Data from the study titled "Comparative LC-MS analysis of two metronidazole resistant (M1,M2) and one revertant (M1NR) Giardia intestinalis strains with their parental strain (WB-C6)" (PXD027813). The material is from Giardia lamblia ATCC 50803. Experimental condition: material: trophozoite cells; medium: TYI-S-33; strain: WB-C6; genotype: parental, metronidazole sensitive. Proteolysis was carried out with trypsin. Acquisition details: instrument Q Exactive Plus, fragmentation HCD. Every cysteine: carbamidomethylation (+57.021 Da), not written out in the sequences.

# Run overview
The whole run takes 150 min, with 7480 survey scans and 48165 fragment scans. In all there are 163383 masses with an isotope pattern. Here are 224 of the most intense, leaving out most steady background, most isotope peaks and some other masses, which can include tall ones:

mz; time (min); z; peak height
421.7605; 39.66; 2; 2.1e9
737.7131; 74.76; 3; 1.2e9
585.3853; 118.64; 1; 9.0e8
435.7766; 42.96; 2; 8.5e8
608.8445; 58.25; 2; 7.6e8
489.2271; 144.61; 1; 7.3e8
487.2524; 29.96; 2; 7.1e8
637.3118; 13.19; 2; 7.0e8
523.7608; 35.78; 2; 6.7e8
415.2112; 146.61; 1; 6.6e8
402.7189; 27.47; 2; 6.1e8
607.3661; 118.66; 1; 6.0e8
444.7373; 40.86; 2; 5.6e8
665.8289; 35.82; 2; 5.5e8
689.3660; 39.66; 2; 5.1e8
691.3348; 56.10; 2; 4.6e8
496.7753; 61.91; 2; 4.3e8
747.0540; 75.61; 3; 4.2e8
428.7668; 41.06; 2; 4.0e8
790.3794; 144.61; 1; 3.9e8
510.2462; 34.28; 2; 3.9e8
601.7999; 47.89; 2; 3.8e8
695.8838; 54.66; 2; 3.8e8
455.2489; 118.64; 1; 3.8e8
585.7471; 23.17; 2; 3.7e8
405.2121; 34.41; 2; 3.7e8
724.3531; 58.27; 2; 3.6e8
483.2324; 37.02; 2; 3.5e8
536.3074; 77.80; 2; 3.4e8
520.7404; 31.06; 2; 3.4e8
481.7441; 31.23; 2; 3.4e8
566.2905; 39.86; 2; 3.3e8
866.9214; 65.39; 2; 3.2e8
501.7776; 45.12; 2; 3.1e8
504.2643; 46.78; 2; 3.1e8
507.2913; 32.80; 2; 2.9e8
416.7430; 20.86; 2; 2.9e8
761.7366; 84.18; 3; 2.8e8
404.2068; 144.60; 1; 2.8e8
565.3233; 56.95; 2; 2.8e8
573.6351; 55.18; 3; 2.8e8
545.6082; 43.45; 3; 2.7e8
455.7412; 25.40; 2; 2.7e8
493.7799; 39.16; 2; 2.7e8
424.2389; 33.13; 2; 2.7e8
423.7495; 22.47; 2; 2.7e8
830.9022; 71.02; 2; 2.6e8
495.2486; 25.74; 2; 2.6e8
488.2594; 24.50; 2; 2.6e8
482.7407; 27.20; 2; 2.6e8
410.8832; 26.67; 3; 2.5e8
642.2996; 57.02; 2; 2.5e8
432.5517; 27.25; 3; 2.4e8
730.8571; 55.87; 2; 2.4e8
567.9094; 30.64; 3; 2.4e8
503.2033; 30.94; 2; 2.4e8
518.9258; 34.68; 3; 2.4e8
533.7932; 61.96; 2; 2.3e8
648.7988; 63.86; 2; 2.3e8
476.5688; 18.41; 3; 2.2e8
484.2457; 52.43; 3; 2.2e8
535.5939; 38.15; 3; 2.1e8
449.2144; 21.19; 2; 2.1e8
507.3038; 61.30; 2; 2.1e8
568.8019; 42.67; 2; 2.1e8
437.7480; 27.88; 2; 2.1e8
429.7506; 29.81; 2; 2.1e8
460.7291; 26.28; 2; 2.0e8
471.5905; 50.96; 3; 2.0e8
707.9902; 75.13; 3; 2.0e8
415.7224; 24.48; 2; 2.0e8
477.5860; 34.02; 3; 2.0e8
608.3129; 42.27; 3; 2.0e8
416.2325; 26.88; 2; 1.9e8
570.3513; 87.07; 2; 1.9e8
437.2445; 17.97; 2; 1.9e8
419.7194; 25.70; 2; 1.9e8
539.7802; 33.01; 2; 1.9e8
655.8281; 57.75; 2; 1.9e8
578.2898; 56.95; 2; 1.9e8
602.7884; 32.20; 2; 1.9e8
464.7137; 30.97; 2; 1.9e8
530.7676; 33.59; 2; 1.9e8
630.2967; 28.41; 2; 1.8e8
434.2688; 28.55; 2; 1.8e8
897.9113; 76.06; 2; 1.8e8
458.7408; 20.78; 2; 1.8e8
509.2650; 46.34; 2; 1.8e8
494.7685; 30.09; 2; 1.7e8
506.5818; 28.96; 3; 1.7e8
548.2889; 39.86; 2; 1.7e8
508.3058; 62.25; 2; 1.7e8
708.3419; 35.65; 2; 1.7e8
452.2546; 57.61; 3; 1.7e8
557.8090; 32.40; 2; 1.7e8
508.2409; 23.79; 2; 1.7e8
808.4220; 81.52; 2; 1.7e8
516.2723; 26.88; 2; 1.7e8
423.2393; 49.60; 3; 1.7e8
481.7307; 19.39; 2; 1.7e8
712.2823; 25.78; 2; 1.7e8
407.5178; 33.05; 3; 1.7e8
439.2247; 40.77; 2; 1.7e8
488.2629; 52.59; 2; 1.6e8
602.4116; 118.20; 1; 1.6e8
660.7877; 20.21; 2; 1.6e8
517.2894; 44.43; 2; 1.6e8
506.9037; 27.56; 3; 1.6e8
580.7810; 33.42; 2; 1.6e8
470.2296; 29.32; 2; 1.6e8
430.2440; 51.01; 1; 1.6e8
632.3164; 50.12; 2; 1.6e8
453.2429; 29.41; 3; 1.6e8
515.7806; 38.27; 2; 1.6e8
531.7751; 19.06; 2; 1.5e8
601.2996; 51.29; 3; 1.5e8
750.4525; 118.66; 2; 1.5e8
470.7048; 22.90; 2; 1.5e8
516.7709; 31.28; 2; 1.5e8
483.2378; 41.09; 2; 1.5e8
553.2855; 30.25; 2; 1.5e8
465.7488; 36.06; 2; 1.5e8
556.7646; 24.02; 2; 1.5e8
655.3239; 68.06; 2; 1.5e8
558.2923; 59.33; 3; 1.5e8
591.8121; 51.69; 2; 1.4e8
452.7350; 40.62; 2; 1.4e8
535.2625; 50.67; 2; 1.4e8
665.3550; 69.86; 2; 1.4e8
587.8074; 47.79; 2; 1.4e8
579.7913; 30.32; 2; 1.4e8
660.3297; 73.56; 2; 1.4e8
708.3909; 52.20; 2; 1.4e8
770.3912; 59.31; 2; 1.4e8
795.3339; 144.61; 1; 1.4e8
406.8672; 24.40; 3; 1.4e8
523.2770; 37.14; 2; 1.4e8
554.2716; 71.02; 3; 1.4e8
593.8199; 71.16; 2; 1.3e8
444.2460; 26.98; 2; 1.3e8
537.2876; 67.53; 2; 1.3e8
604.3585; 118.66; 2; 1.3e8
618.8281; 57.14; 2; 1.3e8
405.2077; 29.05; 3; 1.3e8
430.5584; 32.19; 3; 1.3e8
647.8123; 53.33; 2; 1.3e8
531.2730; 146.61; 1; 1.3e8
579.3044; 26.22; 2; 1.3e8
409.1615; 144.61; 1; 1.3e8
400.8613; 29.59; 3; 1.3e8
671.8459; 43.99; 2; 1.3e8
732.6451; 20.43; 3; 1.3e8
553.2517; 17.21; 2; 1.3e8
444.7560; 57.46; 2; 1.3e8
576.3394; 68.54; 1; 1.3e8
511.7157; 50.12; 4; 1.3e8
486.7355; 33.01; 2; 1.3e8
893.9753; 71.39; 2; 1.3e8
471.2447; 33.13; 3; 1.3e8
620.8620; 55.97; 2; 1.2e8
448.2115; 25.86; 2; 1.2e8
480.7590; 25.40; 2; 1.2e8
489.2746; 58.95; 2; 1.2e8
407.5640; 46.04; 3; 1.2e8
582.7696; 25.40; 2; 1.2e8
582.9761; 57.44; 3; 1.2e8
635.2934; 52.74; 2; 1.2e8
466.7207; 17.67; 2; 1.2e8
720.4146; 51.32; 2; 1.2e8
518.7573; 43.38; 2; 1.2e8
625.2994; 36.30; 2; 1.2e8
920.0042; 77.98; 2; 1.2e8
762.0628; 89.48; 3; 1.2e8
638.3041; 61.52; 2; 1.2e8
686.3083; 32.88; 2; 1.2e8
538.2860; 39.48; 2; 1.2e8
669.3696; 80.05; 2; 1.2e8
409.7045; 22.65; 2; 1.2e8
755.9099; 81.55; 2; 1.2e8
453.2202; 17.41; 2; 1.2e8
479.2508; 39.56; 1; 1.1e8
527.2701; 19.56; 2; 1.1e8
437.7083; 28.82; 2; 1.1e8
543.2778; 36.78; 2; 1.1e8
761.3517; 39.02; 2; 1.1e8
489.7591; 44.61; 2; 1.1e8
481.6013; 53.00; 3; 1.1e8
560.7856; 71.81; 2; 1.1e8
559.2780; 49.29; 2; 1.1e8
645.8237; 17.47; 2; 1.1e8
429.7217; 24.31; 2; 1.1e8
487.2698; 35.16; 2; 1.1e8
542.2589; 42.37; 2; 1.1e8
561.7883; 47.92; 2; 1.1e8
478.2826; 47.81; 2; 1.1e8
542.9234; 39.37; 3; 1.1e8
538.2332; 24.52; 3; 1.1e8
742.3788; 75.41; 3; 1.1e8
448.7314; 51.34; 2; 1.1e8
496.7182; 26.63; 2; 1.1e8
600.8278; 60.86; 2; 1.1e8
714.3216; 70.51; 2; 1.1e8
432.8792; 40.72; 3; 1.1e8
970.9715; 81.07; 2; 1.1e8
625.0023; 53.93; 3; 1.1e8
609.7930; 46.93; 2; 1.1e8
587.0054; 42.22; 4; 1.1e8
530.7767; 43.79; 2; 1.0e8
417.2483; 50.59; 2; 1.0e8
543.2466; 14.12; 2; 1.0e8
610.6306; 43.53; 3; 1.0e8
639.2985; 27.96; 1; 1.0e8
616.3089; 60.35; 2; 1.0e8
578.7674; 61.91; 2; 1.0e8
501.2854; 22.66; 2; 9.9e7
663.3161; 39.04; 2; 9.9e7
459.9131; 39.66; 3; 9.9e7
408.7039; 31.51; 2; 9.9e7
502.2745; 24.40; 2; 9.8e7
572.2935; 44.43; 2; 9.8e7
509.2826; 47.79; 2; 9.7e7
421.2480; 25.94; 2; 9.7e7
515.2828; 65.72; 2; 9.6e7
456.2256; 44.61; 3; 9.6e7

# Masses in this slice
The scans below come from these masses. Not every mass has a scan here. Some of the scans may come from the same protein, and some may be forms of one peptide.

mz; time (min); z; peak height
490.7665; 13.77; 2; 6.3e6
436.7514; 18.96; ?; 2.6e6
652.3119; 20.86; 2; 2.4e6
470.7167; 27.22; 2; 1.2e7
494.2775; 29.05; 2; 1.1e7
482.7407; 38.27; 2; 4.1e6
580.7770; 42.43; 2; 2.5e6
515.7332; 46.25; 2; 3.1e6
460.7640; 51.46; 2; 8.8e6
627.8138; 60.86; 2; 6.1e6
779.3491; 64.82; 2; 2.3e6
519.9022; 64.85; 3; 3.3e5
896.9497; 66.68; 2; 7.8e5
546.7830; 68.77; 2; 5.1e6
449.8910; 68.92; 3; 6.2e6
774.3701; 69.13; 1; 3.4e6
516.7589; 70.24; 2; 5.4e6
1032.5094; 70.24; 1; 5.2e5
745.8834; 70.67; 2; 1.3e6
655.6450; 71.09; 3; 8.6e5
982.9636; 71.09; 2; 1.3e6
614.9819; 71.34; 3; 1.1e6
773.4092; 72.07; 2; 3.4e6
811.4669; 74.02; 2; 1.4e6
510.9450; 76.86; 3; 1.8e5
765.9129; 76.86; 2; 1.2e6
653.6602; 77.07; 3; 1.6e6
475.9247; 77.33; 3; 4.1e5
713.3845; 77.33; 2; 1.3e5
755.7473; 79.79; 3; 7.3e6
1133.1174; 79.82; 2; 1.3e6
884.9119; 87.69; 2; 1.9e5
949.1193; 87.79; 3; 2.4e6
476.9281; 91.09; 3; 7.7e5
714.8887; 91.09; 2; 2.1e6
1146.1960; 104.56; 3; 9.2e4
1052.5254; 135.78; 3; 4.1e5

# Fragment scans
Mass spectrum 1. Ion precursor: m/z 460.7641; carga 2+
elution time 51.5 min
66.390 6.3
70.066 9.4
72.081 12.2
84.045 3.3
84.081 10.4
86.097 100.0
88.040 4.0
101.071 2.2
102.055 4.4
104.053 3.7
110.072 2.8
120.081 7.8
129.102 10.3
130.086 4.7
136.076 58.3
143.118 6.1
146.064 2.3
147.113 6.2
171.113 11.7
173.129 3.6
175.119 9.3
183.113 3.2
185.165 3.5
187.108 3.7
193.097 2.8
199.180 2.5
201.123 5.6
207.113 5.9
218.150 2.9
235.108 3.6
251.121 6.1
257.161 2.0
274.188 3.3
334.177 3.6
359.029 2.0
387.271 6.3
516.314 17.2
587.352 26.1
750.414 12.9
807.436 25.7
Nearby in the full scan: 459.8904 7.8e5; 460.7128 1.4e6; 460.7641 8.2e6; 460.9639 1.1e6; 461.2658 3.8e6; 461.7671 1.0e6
Match: LGYAEIVR
Confidence: firm
Peak annotations: 72.081 = immonium V, 84.045 = immonium E-H2O, 86.097 = immonium L/I, 102.055 = immonium E, 136.076 = immonium Y, 143.118 = a2, 171.113 = b2, 175.119 = y1, 207.113 = internal YA-CO, 235.108 = internal YA, 257.161 = y2-NH3, 274.188 = y2, 334.177 = b3, 387.271 = y3, 516.314 = y4, 587.352 = y5, 750.414 = y6, 807.436 = y7

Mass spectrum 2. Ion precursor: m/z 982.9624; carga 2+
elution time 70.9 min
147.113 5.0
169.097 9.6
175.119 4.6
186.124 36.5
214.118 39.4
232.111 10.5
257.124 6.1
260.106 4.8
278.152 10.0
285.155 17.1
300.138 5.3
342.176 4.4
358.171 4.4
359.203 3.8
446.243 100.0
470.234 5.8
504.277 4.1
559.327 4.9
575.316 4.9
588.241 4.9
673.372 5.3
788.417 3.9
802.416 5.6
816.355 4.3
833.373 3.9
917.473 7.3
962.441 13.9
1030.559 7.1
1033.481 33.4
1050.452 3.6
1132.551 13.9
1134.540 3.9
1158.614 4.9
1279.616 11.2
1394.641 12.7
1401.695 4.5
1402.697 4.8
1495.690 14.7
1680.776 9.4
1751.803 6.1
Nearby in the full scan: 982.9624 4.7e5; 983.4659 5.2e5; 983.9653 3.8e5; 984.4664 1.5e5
Match: NVAGQTDFVACENIPAMK
Confidence: firm
Peak annotations: 147.113 = y1, 169.097 = internal PA, 186.124 = a2, 214.118 = b2, 257.124 = internal AGQ, 278.152 = y2, 285.155 = b3, 300.138 = internal PAM, 342.176 = b4, 358.171 = internal AGQT, 446.243 = y4, 470.234 = b5, 559.327 = y5, 673.372 = y6, 802.416 = y7, 816.355 = b8-NH3, 833.373 = b8, 962.441 = y8, 1033.481 = y9, 1132.551 = y10, 1279.616 = y11, 1394.641 = y12, 1495.690 = y13, 1680.776 = y15, 1751.803 = y16

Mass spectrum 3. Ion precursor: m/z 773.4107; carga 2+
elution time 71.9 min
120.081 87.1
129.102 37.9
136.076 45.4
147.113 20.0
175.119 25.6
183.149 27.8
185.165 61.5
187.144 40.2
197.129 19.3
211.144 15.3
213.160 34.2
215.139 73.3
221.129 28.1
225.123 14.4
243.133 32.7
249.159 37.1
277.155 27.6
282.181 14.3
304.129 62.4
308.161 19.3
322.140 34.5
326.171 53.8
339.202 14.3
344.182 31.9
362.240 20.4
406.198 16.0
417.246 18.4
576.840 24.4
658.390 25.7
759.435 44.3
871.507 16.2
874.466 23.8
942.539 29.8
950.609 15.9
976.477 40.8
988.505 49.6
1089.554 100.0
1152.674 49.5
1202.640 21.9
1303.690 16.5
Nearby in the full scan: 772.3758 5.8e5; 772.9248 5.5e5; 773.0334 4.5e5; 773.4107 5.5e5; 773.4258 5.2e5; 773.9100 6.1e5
Match: ELTITNDGATILER
Confidence: firm
Peak annotations: 175.119 = y1, 215.139 = a2, 225.123 = b2-H2O, 243.133 = b2, 326.171 = b3-H2O, 344.182 = b3, 417.246 = y3, 759.435 = y7, 874.466 = y8, 988.505 = y9, 1089.554 = y10, 1202.640 = y11, 1303.690 = y12

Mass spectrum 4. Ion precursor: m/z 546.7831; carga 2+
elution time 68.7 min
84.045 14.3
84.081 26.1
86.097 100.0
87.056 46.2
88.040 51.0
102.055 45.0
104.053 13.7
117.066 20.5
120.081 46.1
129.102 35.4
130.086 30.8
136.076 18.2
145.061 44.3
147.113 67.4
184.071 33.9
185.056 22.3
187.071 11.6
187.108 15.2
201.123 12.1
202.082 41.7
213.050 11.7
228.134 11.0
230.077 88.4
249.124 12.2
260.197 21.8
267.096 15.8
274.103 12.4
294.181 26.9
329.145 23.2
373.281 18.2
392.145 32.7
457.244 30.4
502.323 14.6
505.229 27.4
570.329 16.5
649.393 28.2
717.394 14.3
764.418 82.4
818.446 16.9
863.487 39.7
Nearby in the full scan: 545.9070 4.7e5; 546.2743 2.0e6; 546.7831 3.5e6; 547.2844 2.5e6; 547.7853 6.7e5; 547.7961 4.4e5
Match: NDVDFELIK
Confidence: firm
Peak annotations: 84.045 = immonium E-H2O, 84.081 = immonium K-NH3, 86.097 = immonium L/I, 87.056 = a1, 88.040 = immonium D, 102.055 = immonium E, 120.081 = immonium F, 129.102 = y1-H2O, 130.086 = y1-NH3, 147.113 = y1, 202.082 = a2, 213.050 = b2-NH3, 230.077 = b2, 260.197 = y2, 329.145 = b3, 373.281 = y3, 392.145 = internal DFE, 502.323 = y4, 505.229 = internal DFEL, 649.393 = y5, 764.418 = y6, 863.487 = y7

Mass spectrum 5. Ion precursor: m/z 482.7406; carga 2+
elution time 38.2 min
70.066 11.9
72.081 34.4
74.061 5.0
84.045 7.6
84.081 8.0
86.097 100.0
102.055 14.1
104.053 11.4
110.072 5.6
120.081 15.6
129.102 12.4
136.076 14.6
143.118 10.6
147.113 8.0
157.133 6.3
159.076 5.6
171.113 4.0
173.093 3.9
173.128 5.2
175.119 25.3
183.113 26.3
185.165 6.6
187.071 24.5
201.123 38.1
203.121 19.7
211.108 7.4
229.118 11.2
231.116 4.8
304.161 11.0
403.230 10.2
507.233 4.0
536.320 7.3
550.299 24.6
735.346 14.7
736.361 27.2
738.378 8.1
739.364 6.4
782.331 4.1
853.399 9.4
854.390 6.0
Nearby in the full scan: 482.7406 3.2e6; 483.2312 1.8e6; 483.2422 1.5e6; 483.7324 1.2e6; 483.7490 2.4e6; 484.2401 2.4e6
Match: EVGEFVER
Confidence: firm
Peak annotations: 72.081 = immonium V, 84.045 = immonium E-H2O, 102.055 = a1, 120.081 = immonium F, 175.119 = y1, 201.123 = a2, 211.108 = b2-H2O, 229.118 = b2, 304.161 = y2, 403.230 = y3, 550.299 = y4, 736.361 = y6

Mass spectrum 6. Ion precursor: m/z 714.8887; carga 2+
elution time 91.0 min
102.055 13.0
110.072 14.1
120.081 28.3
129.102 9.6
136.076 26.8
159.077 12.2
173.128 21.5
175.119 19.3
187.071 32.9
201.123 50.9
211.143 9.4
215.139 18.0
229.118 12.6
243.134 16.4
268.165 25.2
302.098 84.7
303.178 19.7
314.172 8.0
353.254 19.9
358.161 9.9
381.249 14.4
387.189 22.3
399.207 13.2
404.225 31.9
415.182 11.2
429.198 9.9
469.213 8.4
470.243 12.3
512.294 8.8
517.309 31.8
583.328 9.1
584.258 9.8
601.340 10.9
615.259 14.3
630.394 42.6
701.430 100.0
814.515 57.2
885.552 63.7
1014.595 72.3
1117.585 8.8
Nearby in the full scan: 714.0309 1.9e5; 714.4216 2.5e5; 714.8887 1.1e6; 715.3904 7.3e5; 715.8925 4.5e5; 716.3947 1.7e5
Match: GEDIEAIALITGAR
Confidence: firm
Peak annotations: 102.055 = immonium E, 159.077 = a2, 175.119 = y1, 187.071 = b2, 201.123 = internal DI-CO, 215.139 = internal IT, 229.118 = internal DI, 243.134 = internal IE, 302.098 = b3, 303.178 = y3, 314.172 = internal IEA, 358.161 = internal EDI, 387.189 = a4, 404.225 = y4, 415.182 = b4, 429.198 = internal DIEA, 517.309 = y5, 615.259 = b6, 630.394 = y6, 701.430 = y7, 814.515 = y8, 885.552 = y9, 1014.595 = y10

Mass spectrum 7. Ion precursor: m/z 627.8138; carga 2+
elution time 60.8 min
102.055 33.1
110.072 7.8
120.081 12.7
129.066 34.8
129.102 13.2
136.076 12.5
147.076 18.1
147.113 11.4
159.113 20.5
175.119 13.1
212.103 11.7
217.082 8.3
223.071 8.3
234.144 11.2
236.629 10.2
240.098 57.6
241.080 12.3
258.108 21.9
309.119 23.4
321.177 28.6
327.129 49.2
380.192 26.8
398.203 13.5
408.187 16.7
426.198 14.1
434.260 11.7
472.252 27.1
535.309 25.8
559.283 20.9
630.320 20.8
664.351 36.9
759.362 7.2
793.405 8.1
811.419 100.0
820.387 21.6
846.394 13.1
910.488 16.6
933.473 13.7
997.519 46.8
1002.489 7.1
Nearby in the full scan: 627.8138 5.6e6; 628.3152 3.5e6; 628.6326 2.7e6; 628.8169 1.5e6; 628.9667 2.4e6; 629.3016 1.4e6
Match: EQSVFETLSSK
Confidence: firm
Peak annotations: 102.055 = a1, 120.081 = immonium F, 129.102 = y1-H2O, 147.113 = y1, 234.144 = y2, 240.098 = b2-H2O, 241.080 = b2-NH3, 258.108 = b2, 321.177 = y3, 327.129 = b3-H2O, 426.198 = b4-H2O, 434.260 = y4, 535.309 = y5, 664.351 = y6, 793.405 = y7-H2O, 811.419 = y7, 910.488 = y8, 997.519 = y9

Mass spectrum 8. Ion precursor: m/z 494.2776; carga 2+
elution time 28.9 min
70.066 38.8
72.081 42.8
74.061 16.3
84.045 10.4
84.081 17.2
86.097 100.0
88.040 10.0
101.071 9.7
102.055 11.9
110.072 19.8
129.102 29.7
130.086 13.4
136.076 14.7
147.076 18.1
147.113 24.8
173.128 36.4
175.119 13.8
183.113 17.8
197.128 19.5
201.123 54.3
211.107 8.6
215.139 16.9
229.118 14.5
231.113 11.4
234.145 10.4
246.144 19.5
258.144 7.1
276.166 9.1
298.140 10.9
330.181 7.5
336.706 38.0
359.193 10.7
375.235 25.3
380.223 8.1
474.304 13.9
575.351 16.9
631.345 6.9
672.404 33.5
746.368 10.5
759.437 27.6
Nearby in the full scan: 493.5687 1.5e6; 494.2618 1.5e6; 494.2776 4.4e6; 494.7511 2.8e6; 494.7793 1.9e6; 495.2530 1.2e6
Match: EVSPTVVTR
Confidence: firm
Peak annotations: 70.066 = immonium P, 72.081 = immonium V, 74.061 = immonium T, 84.045 = immonium E-H2O, 102.055 = a1, 175.119 = y1, 201.123 = a2, 211.107 = b2-H2O, 229.118 = b2, 276.166 = y2, 298.140 = b3-H2O, 336.706 = y6^2, 375.235 = y3, 380.223 = y7^2, 474.304 = y4, 575.351 = y5, 672.404 = y6, 759.437 = y7

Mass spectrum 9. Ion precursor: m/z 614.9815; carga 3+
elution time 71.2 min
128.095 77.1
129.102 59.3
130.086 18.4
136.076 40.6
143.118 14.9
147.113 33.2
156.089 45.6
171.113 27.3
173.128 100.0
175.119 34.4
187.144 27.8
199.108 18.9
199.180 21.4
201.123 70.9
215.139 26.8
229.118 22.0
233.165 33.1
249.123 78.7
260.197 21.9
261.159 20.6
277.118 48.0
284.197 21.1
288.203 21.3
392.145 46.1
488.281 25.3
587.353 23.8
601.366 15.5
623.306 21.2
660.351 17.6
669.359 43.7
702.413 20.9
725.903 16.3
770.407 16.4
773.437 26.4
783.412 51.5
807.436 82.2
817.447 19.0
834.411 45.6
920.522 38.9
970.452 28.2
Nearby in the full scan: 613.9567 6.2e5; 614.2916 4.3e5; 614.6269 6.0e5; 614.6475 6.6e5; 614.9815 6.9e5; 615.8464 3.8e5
Match: FEDISSDKLGYAEIVR at M+1
Confidence: good
Peak annotations: 136.076 = immonium Y, 175.119 = y1, 249.123 = a2, 277.118 = b2, 392.145 = b3, 587.353 = y5, 660.351 = y12-H2O^2, 669.359 = y12^2, 725.903 = y13^2, 783.412 = y14^2, 807.436 = y7, 834.411 = b15^2, 920.522 = y8

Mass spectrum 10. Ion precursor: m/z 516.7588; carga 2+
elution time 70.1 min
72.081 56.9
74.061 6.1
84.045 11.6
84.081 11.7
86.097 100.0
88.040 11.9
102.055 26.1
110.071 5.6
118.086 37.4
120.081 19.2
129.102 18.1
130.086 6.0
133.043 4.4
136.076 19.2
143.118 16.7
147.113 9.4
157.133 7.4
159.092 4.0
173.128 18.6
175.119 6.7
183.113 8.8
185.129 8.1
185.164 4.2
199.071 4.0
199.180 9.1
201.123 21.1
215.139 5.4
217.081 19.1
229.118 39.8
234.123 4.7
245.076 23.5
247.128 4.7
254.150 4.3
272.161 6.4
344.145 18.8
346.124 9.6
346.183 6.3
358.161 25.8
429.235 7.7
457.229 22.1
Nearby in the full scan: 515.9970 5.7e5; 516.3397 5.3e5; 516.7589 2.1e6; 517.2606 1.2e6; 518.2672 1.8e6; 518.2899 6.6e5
Match: IDEVITDEV
Confidence: firm
Peak annotations: 72.081 = immonium V, 74.061 = immonium T, 84.045 = immonium E-H2O, 86.097 = immonium L/I, 88.040 = immonium D, 102.055 = immonium E, 118.086 = y1, 199.071 = internal TD-H2O, 201.123 = a2, 215.139 = internal IT, 217.081 = internal TD, 229.118 = b2, 245.076 = internal DE, 247.128 = y2, 344.145 = y3-H2O, 346.124 = internal TDE, 358.161 = b3, 429.235 = a4, 457.229 = b4

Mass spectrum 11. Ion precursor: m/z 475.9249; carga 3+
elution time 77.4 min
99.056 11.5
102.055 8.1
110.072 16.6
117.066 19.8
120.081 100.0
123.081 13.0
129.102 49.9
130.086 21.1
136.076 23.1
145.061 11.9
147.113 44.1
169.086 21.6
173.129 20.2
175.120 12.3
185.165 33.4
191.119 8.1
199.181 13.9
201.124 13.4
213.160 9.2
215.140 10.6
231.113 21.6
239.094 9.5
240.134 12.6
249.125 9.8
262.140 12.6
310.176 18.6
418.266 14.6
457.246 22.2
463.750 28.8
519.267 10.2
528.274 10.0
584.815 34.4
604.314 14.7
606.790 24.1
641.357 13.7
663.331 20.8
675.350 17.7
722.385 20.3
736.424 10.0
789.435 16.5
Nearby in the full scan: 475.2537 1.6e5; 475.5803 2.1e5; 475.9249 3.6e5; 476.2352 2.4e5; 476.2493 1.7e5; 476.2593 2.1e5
Match: GSLLEHAETLLDK
Confidence: firm
Peak annotations: 102.055 = immonium E, 110.072 = immonium H, 117.066 = a2, 129.102 = y1-H2O, 130.086 = y1-NH3, 145.061 = b2, 147.113 = y1, 240.134 = b3-H2O, 262.140 = y2, 463.750 = y8^2, 519.267 = y9-H2O^2, 528.274 = y9^2, 584.815 = y10^2, 641.357 = y11^2, 789.435 = y7

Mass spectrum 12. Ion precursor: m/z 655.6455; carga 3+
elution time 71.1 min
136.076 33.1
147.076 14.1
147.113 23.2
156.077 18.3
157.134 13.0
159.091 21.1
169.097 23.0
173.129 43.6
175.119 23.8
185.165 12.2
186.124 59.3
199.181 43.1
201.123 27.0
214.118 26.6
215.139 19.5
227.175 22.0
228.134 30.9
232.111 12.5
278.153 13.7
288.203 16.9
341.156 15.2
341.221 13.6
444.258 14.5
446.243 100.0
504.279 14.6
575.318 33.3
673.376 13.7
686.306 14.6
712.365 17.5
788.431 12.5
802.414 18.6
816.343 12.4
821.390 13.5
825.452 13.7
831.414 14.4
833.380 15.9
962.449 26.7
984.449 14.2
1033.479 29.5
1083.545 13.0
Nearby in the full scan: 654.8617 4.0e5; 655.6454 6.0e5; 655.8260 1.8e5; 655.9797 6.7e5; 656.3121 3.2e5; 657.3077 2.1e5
The same neutral mass as scan 2, in a different charge state and at about the same time. Recurring here: that scan's b8, y1, y2, y4, y6, y7, y8 and y9.
Match: NVAGQTDFVACENIPAMK
Confidence: firm
Peak annotations: 147.113 = y1, 186.124 = a2, 214.118 = b2, 228.134 = internal VAG, 278.153 = y2, 446.243 = y4, 673.376 = y6, 686.306 = b7, 802.414 = y7, 833.380 = b8, 962.449 = y8, 1033.479 = y9

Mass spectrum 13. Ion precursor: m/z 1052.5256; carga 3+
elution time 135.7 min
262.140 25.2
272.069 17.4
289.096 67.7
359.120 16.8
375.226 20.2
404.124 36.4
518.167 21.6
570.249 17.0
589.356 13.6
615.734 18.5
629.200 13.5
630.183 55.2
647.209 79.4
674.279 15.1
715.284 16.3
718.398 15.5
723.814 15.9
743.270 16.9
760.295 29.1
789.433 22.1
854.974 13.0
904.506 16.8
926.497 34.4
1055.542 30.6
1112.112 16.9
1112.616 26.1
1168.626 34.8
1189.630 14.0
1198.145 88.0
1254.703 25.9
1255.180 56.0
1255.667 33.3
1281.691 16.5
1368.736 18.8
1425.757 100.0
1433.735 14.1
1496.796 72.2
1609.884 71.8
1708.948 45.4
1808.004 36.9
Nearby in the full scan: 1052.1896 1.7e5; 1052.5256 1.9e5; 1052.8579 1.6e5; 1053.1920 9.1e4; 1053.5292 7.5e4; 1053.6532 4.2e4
Match: CQDNEIGDGTTGVVVLAGSLLEHAETLLDK at M+1
Confidence: firm
Peak annotations: 262.140 = y2, 272.069 = b2-NH3, 289.096 = b2, 359.120 = internal DNE, 375.226 = y3, 404.124 = b3, 518.167 = b4, 589.356 = y5, 629.200 = b5-H2O, 630.183 = b5-NH3, 647.209 = b5, 718.398 = y6, 743.270 = b6-NH3, 760.295 = b6, 789.433 = y7, 854.974 = y16^2, 904.506 = y17^2, 926.497 = y8, 1055.542 = y9, 1112.112 = y22^2, 1112.616 = y22^2+i, 1168.626 = y10, 1189.630 = y24-NH3^2, 1198.145 = y24^2, 1281.691 = y11, 1368.736 = y12, 1425.757 = y13, 1433.735 = y28^2, 1496.796 = y14, 1609.884 = y15, 1708.948 = y16, 1808.004 = y17

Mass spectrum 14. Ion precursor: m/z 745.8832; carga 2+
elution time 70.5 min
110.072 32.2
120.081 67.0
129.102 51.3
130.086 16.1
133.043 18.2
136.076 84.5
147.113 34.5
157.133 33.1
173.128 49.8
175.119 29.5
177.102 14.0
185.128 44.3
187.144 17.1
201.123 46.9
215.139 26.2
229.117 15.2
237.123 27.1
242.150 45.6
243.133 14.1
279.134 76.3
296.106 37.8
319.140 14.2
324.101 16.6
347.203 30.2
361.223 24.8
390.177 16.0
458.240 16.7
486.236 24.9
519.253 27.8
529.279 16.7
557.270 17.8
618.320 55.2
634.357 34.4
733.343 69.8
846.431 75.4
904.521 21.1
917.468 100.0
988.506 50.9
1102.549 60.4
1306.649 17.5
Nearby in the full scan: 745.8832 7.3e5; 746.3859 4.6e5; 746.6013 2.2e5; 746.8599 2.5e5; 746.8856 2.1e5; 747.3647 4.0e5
Match: LAGFNAAIDVGDTAR
Confidence: firm
Peak annotations: 120.081 = immonium F, 157.133 = a2, 175.119 = y1, 185.128 = b2, 201.123 = internal ID-CO, 229.117 = internal ID, 242.150 = b3, 319.140 = internal GFN, 347.203 = y3, 390.177 = internal AGFN, 486.236 = b5-NH3, 519.253 = y5, 557.270 = b6-NH3, 618.320 = y6, 733.343 = y7, 846.431 = y8, 917.468 = y9, 988.506 = y10, 1102.549 = y11, 1306.649 = y13

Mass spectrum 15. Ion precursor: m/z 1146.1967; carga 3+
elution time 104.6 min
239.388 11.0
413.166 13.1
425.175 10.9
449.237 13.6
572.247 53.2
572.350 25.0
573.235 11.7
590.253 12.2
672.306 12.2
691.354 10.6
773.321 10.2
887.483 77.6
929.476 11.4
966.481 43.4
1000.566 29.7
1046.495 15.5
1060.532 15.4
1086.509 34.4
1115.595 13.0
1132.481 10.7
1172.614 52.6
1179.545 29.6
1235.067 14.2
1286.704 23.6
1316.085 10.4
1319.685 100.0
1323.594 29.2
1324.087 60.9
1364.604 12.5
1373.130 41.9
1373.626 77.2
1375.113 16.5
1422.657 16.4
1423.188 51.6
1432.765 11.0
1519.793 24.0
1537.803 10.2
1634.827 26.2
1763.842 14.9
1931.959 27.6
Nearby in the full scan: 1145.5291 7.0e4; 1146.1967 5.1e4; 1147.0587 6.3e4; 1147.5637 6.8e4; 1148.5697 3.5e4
Match: EAGANFVVCQWGFDDEANHLLMQNDINAVR at M+3
Confidence: good
Peak annotations: 425.175 = b5-H2O, 572.247 = b6-H2O, 572.350 = y5, 573.235 = b6-NH3, 590.253 = b6, 672.306 = b7-NH3, 929.476 = y8, 1060.532 = y9, 1086.509 = y19^2, 1179.545 = y20^2, 1235.067 = y21-NH3^2, 1286.704 = y11, 1323.594 = y22^2, 1324.087 = y22^2+i, 1364.604 = y23-NH3^2, 1373.130 = y23^2, 1373.626 = y23^2+i, 1422.657 = y24^2, 1519.793 = y13-H2O, 1537.803 = y13

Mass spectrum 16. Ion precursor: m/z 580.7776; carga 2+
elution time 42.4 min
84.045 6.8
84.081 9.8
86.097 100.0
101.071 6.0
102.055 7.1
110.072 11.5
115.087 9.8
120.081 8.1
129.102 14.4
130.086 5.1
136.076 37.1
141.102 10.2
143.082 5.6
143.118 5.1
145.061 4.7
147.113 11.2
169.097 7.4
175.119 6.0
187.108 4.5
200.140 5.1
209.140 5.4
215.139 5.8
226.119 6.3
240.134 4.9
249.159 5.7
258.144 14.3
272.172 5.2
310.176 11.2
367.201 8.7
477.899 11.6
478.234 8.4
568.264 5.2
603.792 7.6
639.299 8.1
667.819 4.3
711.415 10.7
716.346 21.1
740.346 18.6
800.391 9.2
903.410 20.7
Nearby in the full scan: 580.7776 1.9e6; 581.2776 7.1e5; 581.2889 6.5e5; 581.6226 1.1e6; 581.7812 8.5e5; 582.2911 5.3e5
Match: SGLYTAEEYK
Confidence: firm
Peak annotations: 84.045 = immonium E-H2O, 84.081 = immonium K-NH3, 86.097 = immonium L/I, 102.055 = immonium E, 129.102 = y1-H2O, 130.086 = y1-NH3, 136.076 = immonium Y, 145.061 = b2, 147.113 = y1, 240.134 = b3-H2O, 258.144 = b3, 310.176 = y2, 568.264 = y4, 639.299 = y5, 740.346 = y6, 903.410 = y7

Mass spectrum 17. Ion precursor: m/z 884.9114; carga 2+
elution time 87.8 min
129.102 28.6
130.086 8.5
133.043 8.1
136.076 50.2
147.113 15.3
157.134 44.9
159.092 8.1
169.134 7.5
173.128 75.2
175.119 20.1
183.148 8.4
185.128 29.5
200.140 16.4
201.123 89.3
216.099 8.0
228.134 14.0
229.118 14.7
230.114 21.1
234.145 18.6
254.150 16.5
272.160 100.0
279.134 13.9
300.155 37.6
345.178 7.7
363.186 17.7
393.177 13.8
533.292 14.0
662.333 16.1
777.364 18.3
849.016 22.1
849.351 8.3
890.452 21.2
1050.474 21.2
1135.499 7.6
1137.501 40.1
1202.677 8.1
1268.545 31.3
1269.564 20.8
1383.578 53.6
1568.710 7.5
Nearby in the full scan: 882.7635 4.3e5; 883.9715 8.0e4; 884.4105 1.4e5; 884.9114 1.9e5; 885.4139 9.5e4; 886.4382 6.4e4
Match: SIAIDMSCLDEAVESK at M+1
Confidence: firm
Peak annotations: 129.102 = y1-H2O, 130.086 = y1-NH3, 133.043 = immonium C(cam), 147.113 = y1, 157.134 = internal IA-CO, 173.128 = a2, 185.128 = internal IA, 201.123 = b2, 229.118 = internal ID, 234.145 = y2, 254.150 = b3-H2O, 272.160 = b3, 300.155 = internal AID, 345.178 = y3-H2O, 363.186 = y3, 533.292 = y5, 662.333 = y6, 777.364 = y7, 890.452 = y8, 1050.474 = y9, 1137.501 = y10, 1268.545 = y11, 1383.578 = y12

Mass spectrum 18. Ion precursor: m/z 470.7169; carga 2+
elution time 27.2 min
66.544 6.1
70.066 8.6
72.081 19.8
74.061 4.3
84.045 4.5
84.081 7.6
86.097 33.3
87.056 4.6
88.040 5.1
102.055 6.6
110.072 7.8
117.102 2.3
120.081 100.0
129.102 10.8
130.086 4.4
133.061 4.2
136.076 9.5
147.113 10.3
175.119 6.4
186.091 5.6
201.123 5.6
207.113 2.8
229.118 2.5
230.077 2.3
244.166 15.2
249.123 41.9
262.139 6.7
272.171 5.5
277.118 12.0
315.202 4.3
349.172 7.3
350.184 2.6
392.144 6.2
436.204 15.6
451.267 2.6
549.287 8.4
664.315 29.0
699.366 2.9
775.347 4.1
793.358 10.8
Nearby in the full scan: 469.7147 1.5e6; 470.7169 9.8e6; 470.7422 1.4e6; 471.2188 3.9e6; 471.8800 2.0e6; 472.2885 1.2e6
Match: FEDISSDK
Confidence: firm
Peak annotations: 84.045 = immonium E-H2O, 84.081 = immonium K-NH3, 86.097 = immonium L/I, 88.040 = immonium D, 102.055 = immonium E, 120.081 = immonium F, 129.102 = y1-H2O, 130.086 = y1-NH3, 147.113 = y1, 201.123 = internal IS, 229.118 = internal DI, 249.123 = a2, 262.139 = y2, 277.118 = b2, 349.172 = y3, 392.144 = b3, 436.204 = y4, 549.287 = y5, 664.315 = y6, 775.347 = y7-H2O, 793.358 = y7

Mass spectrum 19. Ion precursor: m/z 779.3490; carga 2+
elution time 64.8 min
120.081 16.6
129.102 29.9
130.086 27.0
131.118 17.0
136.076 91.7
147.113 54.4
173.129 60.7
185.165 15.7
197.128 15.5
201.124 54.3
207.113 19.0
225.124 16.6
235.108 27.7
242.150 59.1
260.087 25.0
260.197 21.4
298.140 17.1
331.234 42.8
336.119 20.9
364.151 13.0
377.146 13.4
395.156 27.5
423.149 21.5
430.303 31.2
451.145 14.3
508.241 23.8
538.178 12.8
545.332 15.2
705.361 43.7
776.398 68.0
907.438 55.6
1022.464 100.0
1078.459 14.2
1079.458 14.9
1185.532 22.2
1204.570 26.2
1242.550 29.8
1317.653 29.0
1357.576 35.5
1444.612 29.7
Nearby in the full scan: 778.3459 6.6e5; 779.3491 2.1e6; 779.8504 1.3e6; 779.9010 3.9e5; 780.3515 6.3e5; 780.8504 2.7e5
Match: ISDGYDMACDVAIK
Confidence: firm
Peak annotations: 129.102 = y1-H2O, 130.086 = y1-NH3, 136.076 = immonium Y, 147.113 = y1, 173.129 = a2, 201.124 = b2, 260.087 = internal SDG, 260.197 = y2, 298.140 = b3-H2O, 331.234 = y3, 336.119 = internal DGY, 423.149 = internal SDGY, 430.303 = y4, 451.145 = internal DGYD, 545.332 = y5, 705.361 = y6, 776.398 = y7, 907.438 = y8, 1022.464 = y9, 1185.532 = y10, 1242.550 = y11, 1357.576 = y12, 1444.612 = y13

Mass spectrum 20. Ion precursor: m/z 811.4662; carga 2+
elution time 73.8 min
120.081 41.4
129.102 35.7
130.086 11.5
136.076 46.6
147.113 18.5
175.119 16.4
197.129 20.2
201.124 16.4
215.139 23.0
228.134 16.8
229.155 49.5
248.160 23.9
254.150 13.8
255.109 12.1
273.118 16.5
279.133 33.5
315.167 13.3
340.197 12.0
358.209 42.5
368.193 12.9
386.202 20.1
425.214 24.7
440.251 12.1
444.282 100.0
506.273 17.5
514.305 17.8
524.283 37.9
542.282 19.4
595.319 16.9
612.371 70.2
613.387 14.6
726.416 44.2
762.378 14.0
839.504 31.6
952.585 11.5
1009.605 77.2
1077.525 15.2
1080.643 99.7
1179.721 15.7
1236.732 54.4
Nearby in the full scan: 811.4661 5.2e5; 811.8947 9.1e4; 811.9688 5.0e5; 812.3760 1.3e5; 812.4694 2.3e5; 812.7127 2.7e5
Match: AGSGLGVAGLINPAPVTK
Confidence: firm
Peak annotations: 129.102 = y1-H2O, 130.086 = y1-NH3, 147.113 = y1, 197.129 = internal PV, 201.124 = internal VT, 228.134 = internal IN, 248.160 = y2, 255.109 = b4-H2O, 273.118 = b4, 315.167 = internal GSGL, 358.209 = a5, 368.193 = b5-H2O, 386.202 = b5, 425.214 = b6-H2O, 444.282 = y4, 524.283 = b7-H2O, 595.319 = b8-H2O, 612.371 = y6, 726.416 = y7, 839.504 = y8, 952.585 = y9, 1009.605 = y10, 1080.643 = y11, 1179.721 = y12, 1236.732 = y13

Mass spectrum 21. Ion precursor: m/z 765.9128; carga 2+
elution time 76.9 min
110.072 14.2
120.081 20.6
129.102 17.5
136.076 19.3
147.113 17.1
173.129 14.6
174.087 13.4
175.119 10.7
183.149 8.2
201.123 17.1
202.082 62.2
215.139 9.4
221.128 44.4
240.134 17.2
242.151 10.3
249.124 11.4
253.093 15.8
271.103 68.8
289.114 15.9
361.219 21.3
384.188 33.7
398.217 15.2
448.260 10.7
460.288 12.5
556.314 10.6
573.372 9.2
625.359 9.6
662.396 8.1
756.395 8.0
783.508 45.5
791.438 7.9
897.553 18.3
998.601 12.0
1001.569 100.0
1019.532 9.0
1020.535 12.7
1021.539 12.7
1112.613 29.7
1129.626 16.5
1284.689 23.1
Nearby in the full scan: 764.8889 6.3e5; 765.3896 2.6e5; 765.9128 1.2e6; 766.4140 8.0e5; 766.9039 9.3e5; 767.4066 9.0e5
Match: NSSIQPIETLAMVK
Confidence: firm
Peak annotations: 129.102 = y1-H2O, 147.113 = y1, 173.129 = internal SI-CO, 174.087 = a2, 201.123 = internal SI, 202.082 = b2, 215.139 = internal TL, 242.151 = internal IQ, 271.103 = b3-H2O, 289.114 = b3, 384.188 = b4-H2O, 448.260 = y4, 556.314 = y10-H2O^2, 625.359 = internal PIETLA, 662.396 = y6, 791.438 = y7, 1001.569 = y9, 1112.613 = y10-NH3, 1129.626 = y10

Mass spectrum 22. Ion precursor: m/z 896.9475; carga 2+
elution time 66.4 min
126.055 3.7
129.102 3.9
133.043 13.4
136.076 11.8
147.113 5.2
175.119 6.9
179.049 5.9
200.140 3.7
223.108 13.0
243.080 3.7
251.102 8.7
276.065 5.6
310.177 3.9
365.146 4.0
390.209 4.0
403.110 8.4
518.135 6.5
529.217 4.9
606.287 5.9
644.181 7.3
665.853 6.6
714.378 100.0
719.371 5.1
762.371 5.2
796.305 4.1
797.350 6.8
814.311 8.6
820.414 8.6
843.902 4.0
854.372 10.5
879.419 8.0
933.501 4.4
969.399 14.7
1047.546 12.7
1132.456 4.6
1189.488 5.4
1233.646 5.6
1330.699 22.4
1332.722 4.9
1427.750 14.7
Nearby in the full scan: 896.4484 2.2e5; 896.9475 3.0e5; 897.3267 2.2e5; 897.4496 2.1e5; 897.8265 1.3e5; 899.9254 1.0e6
Match: SYNPPSVNLTLSETNR at M+1
Confidence: firm
Peak annotations: 136.076 = immonium Y, 175.119 = y1, 223.108 = a2, 251.102 = b2, 365.146 = b3, 390.209 = y3, 606.287 = y5, 665.853 = y12^2, 714.378 = y13^2, 719.371 = y6, 820.414 = y7, 933.501 = y8, 1047.546 = y9, 1233.646 = y11, 1330.699 = y12, 1427.750 = y13

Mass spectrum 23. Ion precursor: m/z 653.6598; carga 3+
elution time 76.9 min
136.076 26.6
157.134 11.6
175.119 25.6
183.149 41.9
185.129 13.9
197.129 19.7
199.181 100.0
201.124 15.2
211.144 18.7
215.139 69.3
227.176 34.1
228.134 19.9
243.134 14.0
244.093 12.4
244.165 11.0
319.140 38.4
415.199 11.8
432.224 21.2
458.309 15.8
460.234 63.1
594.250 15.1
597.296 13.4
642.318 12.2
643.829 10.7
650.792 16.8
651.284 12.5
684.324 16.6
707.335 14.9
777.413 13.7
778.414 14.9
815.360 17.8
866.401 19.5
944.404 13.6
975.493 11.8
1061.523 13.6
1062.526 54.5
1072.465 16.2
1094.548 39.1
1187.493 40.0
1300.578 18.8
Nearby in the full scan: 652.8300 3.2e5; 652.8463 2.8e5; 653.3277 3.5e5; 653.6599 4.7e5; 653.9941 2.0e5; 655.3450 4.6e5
Match: IINGFLIDQEMSHPGMR at M+1
Confidence: firm
Peak annotations: 175.119 = y1, 199.181 = a2, 227.176 = b2, 228.134 = internal IN, 244.093 = internal DQ, 319.140 = internal NGF, 432.224 = internal INGF, 460.234 = y4, 594.250 = y10^2, 597.296 = y5, 650.792 = y11^2, 684.324 = y6, 707.335 = y12^2, 815.360 = y7, 866.401 = y15^2, 944.404 = y8, 1072.465 = y9, 1187.493 = y10, 1300.578 = y11

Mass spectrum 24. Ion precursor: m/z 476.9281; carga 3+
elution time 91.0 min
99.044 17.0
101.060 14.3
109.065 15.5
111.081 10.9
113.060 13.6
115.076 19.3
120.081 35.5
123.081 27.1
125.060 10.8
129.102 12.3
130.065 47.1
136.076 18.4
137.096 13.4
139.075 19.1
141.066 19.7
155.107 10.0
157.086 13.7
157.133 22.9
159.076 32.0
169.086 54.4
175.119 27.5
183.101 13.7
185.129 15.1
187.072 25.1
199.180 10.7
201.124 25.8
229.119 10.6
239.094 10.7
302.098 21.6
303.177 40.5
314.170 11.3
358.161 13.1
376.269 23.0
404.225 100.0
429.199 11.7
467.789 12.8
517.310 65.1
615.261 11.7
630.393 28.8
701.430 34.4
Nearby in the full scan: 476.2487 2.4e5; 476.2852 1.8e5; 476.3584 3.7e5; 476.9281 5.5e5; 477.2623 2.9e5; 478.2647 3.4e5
Same neutral mass as scan 6, at another charge and at about the same time. Shared peaks include that scan's b3, b6, y1, y3, y4, y5, y6 and y7.
Match: GEDIEAIALITGAR
Confidence: firm
Peak annotations: 157.133 = internal AI-CO, 159.076 = a2, 175.119 = y1, 185.129 = internal AI, 187.072 = b2, 201.124 = internal DI-CO, 229.119 = internal DI, 302.098 = b3, 303.177 = y3, 314.170 = internal IEA, 358.161 = internal EDI, 404.225 = y4, 429.199 = internal DIEA, 517.310 = y5, 615.261 = b6, 630.393 = y6, 701.430 = y7

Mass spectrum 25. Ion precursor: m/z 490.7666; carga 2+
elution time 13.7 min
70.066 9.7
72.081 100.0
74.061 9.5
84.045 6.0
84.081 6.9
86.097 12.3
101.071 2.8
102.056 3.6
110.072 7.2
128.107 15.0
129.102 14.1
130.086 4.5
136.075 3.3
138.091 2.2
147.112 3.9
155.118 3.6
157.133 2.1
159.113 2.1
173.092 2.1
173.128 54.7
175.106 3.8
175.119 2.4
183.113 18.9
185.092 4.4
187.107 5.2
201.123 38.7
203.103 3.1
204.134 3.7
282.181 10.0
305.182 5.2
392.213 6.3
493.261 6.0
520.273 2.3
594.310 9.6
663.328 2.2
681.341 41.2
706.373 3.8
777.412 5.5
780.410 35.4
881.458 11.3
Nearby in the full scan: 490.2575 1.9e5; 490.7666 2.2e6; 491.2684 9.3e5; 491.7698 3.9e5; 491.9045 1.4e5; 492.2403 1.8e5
Match: VTVSTTSTGK
Confidence: firm
Peak annotations: 72.081 = immonium V, 74.061 = immonium T, 84.081 = immonium K-NH3, 129.102 = y1-H2O, 130.086 = y1-NH3, 147.112 = y1, 173.128 = a2, 175.106 = internal TT-CO, 183.113 = b2-H2O, 185.092 = internal TT-H2O, 187.107 = y2-NH3, 201.123 = b2, 203.103 = internal TT, 204.134 = y2, 282.181 = b3-H2O, 305.182 = y3, 392.213 = y4, 493.261 = y5, 594.310 = y6, 663.328 = y7-H2O, 681.341 = y7, 780.410 = y8, 881.458 = y9

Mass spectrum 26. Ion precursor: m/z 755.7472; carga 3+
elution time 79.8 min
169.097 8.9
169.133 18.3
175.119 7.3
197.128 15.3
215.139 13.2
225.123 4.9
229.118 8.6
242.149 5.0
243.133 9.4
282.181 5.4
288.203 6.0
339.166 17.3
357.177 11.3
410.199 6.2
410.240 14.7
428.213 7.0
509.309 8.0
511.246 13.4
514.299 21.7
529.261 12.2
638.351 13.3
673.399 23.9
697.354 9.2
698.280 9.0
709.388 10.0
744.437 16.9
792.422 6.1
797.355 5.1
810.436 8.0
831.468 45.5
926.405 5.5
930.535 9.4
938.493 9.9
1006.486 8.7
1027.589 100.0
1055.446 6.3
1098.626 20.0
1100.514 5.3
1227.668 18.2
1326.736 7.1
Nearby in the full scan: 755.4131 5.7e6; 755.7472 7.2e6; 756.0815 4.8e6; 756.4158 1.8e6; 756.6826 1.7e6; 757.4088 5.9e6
Match: ELNATPAIQVEAPVSAGQTVLR at M+1
Confidence: firm
Peak annotations: 169.097 = internal PA, 169.133 = internal PV-CO, 175.119 = y1, 197.128 = internal PV, 215.139 = a2, 225.123 = b2-H2O, 229.118 = internal VE, 242.149 = internal IQ, 243.133 = b2, 282.181 = internal PAI, 288.203 = y2, 339.166 = b3-H2O, 357.177 = b3, 410.199 = b4-H2O, 410.240 = internal PAIQ, 428.213 = b4, 509.309 = internal PAIQV, 511.246 = b5-H2O, 514.299 = y10^2, 529.261 = b5, 638.351 = internal PAIQVE, 673.399 = y6, 697.354 = b7, 744.437 = y7, 792.422 = b8-H2O, 810.436 = b8, 831.468 = y8, 930.535 = y9, 938.493 = b9, 1027.589 = y10, 1098.626 = y11, 1227.668 = y12, 1326.736 = y13

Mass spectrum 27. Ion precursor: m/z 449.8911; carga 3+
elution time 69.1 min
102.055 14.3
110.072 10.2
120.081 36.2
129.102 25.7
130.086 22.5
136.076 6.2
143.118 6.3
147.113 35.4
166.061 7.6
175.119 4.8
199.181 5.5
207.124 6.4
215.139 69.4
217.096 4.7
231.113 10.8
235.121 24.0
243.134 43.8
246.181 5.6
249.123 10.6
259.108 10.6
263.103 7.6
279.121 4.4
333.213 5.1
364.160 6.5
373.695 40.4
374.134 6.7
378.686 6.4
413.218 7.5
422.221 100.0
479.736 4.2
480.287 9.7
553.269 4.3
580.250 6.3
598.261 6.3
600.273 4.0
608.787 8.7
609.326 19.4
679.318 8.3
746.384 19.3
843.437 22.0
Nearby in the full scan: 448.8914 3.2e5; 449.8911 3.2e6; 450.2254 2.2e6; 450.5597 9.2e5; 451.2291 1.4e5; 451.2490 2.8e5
Match: LEFDPHEFSVK
Confidence: firm
Peak annotations: 102.055 = immonium E, 110.072 = immonium H, 120.081 = immonium F, 129.102 = y1-H2O, 130.086 = y1-NH3, 147.113 = y1, 207.124 = internal PH-CO, 215.139 = a2, 235.121 = internal PH, 243.134 = b2, 246.181 = y2, 263.103 = internal FD, 333.213 = y3, 364.160 = internal PHE, 373.695 = y6^2, 413.218 = y7-H2O^2, 422.221 = y7^2, 479.736 = y8^2, 480.287 = y4, 553.269 = y9^2, 598.261 = internal PHEFS, 608.787 = y10-H2O^2, 609.326 = y5, 746.384 = y6, 843.437 = y7

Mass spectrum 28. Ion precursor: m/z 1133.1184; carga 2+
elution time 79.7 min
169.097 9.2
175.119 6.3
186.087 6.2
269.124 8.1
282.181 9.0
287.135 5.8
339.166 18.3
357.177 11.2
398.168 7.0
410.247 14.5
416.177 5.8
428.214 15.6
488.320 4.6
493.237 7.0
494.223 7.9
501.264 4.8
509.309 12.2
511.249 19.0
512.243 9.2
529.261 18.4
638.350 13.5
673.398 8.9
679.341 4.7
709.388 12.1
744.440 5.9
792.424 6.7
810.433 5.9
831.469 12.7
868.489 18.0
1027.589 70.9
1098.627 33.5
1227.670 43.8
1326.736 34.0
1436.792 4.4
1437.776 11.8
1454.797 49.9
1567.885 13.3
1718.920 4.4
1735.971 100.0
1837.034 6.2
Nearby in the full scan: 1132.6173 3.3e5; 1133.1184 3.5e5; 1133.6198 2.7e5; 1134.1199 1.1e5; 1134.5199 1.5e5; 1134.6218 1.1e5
Match: ELNATPAIQVEAPVSAGQTVLR at M+1
Confidence: firm
Peak annotations: 169.097 = internal PA, 175.119 = y1, 186.087 = internal NA, 269.124 = internal NAT-H2O, 282.181 = internal PAI, 287.135 = internal NAT, 339.166 = b3-H2O, 357.177 = b3, 428.214 = b4, 488.320 = y4, 501.264 = a5, 509.309 = internal PAIQV, 511.249 = b5-H2O, 529.261 = b5, 638.350 = internal PAIQVE, 673.398 = y6, 679.341 = b7-H2O, 744.440 = y7, 792.424 = b8-H2O, 810.433 = b8, 831.469 = y8, 868.489 = y17^2, 1027.589 = y10, 1098.627 = y11, 1227.670 = y12, 1326.736 = y13, 1436.792 = y14-H2O, 1437.776 = y14-NH3, 1454.797 = y14, 1567.885 = y15, 1735.971 = y17, 1837.034 = y18

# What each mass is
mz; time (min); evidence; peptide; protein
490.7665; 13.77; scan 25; VTVSTTSTGK; FAD-dependent glycerol-3-phosphate dehydrogenase (A8BBJ1)
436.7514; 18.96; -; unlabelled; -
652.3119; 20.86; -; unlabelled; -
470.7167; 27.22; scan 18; FEDISSDK; T-complex protein 1 subunit epsilon (E2RTV1)
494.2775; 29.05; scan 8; EVSPTVVTR; FAD-dependent glycerol-3-phosphate dehydrogenase (A8BBJ1)
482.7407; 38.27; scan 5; EVGEFVER; Serine/threonine protein phosphatase 5 (A8BSN2)
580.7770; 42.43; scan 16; SGLYTAEEYK; Serine/threonine protein phosphatase 5 (A8BSN2)
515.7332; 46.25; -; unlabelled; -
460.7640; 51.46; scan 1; LGYAEIVR; T-complex protein 1 subunit epsilon (E2RTV1)
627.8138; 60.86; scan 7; EQSVFETLSSK; T-complex protein 1 subunit epsilon (E2RTV1)
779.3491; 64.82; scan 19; ISDGYDMACDVAIK; T-complex protein 1 subunit epsilon (E2RTV1)
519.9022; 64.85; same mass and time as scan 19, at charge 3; ISDGYDMACDVAIK; T-complex protein 1 subunit epsilon (E2RTV1)
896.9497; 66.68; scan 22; SYNPPSVNLTLSETNR at M+1; FAD-dependent glycerol-3-phosphate dehydrogenase (A8BBJ1)
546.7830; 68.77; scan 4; NDVDFELIK; T-complex protein 1 subunit epsilon (E2RTV1)
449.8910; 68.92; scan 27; LEFDPHEFSVK; FAD-dependent glycerol-3-phosphate dehydrogenase (A8BBJ1)
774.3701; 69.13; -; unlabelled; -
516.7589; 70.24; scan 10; IDEVITDEV; T-complex protein 1 subunit epsilon (E2RTV1)
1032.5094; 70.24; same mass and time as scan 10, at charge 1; IDEVITDEV; T-complex protein 1 subunit epsilon (E2RTV1)
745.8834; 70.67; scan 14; LAGFNAAIDVGDTAR; FAD-dependent glycerol-3-phosphate dehydrogenase (A8BBJ1)
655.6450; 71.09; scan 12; NVAGQTDFVACENIPAMK; FAD-dependent glycerol-3-phosphate dehydrogenase (A8BBJ1)
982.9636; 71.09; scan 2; NVAGQTDFVACENIPAMK; FAD-dependent glycerol-3-phosphate dehydrogenase (A8BBJ1)
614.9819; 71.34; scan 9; FEDISSDKLGYAEIVR at M+1; T-complex protein 1 subunit epsilon (E2RTV1)
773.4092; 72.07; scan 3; ELTITNDGATILER; T-complex protein 1 subunit epsilon (E2RTV1)
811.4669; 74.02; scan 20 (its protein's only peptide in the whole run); AGSGLGVAGLINPAPVTK; V-type proton ATPase proteolipid subunit (E2RU03) (rests on one peptide)
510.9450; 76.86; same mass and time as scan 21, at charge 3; NSSIQPIETLAMVK; T-complex protein 1 subunit epsilon (E2RTV1)
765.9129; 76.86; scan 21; NSSIQPIETLAMVK; T-complex protein 1 subunit epsilon (E2RTV1)
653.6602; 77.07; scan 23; IINGFLIDQEMSHPGMR at M+1; T-complex protein 1 subunit epsilon (E2RTV1)
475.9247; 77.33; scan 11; GSLLEHAETLLDK; T-complex protein 1 subunit epsilon (E2RTV1)
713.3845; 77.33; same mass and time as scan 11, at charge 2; GSLLEHAETLLDK; T-complex protein 1 subunit epsilon (E2RTV1)
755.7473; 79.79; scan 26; ELNATPAIQVEAPVSAGQTVLR at M+1; FAD-dependent glycerol-3-phosphate dehydrogenase (A8BBJ1)
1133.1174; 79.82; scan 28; ELNATPAIQVEAPVSAGQTVLR at M+1; FAD-dependent glycerol-3-phosphate dehydrogenase (A8BBJ1)
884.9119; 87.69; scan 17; SIAIDMSCLDEAVESK at M+1; Serine/threonine protein phosphatase 5 (A8BSN2)
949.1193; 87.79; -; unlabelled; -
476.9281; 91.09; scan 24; GEDIEAIALITGAR; T-complex protein 1 subunit epsilon (E2RTV1)
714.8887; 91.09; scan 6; GEDIEAIALITGAR; T-complex protein 1 subunit epsilon (E2RTV1)
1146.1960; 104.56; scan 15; EAGANFVVCQWGFDDEANHLLMQNDINAVR at M+3; T-complex protein 1 subunit epsilon (E2RTV1)
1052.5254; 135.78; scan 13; CQDNEIGDGTTGVVVLAGSLLEHAETLLDK at M+1; T-complex protein 1 subunit epsilon (E2RTV1)

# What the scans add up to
- Scans 1, 3, 4, 6, 7, 9, 10, 11, 13, 15, 18, 19, 21, 23 and 24: 14 peptides of T-complex protein 1 subunit epsilon (GL50803_0011992, E2RTV1). These scans cover residues 73-86, 103-132, 139-152, 208-216, 230-246, 300-329, 333-346, 351-366, 480-493, 518-528 and 545-553 of its 553 residues.
- Scans 2, 8, 12, 14, 22, 25, 26, 27 and 28: 7 peptides of FAD-dependent glycerol-3-phosphate dehydrogenase (GL50803_0016125, A8BBJ1). These scans cover residues 903-933, 972-981, 990-998, 1019-1029 and 1072-1111 of its 1111 residues.
- Scans 5, 16 and 17: 3 peptides of Serine/threonine protein phosphatase 5 (GL50803_0021498, A8BSN2). These scans cover residues 21-28, 65-74 and 215-230 of its 386 residues.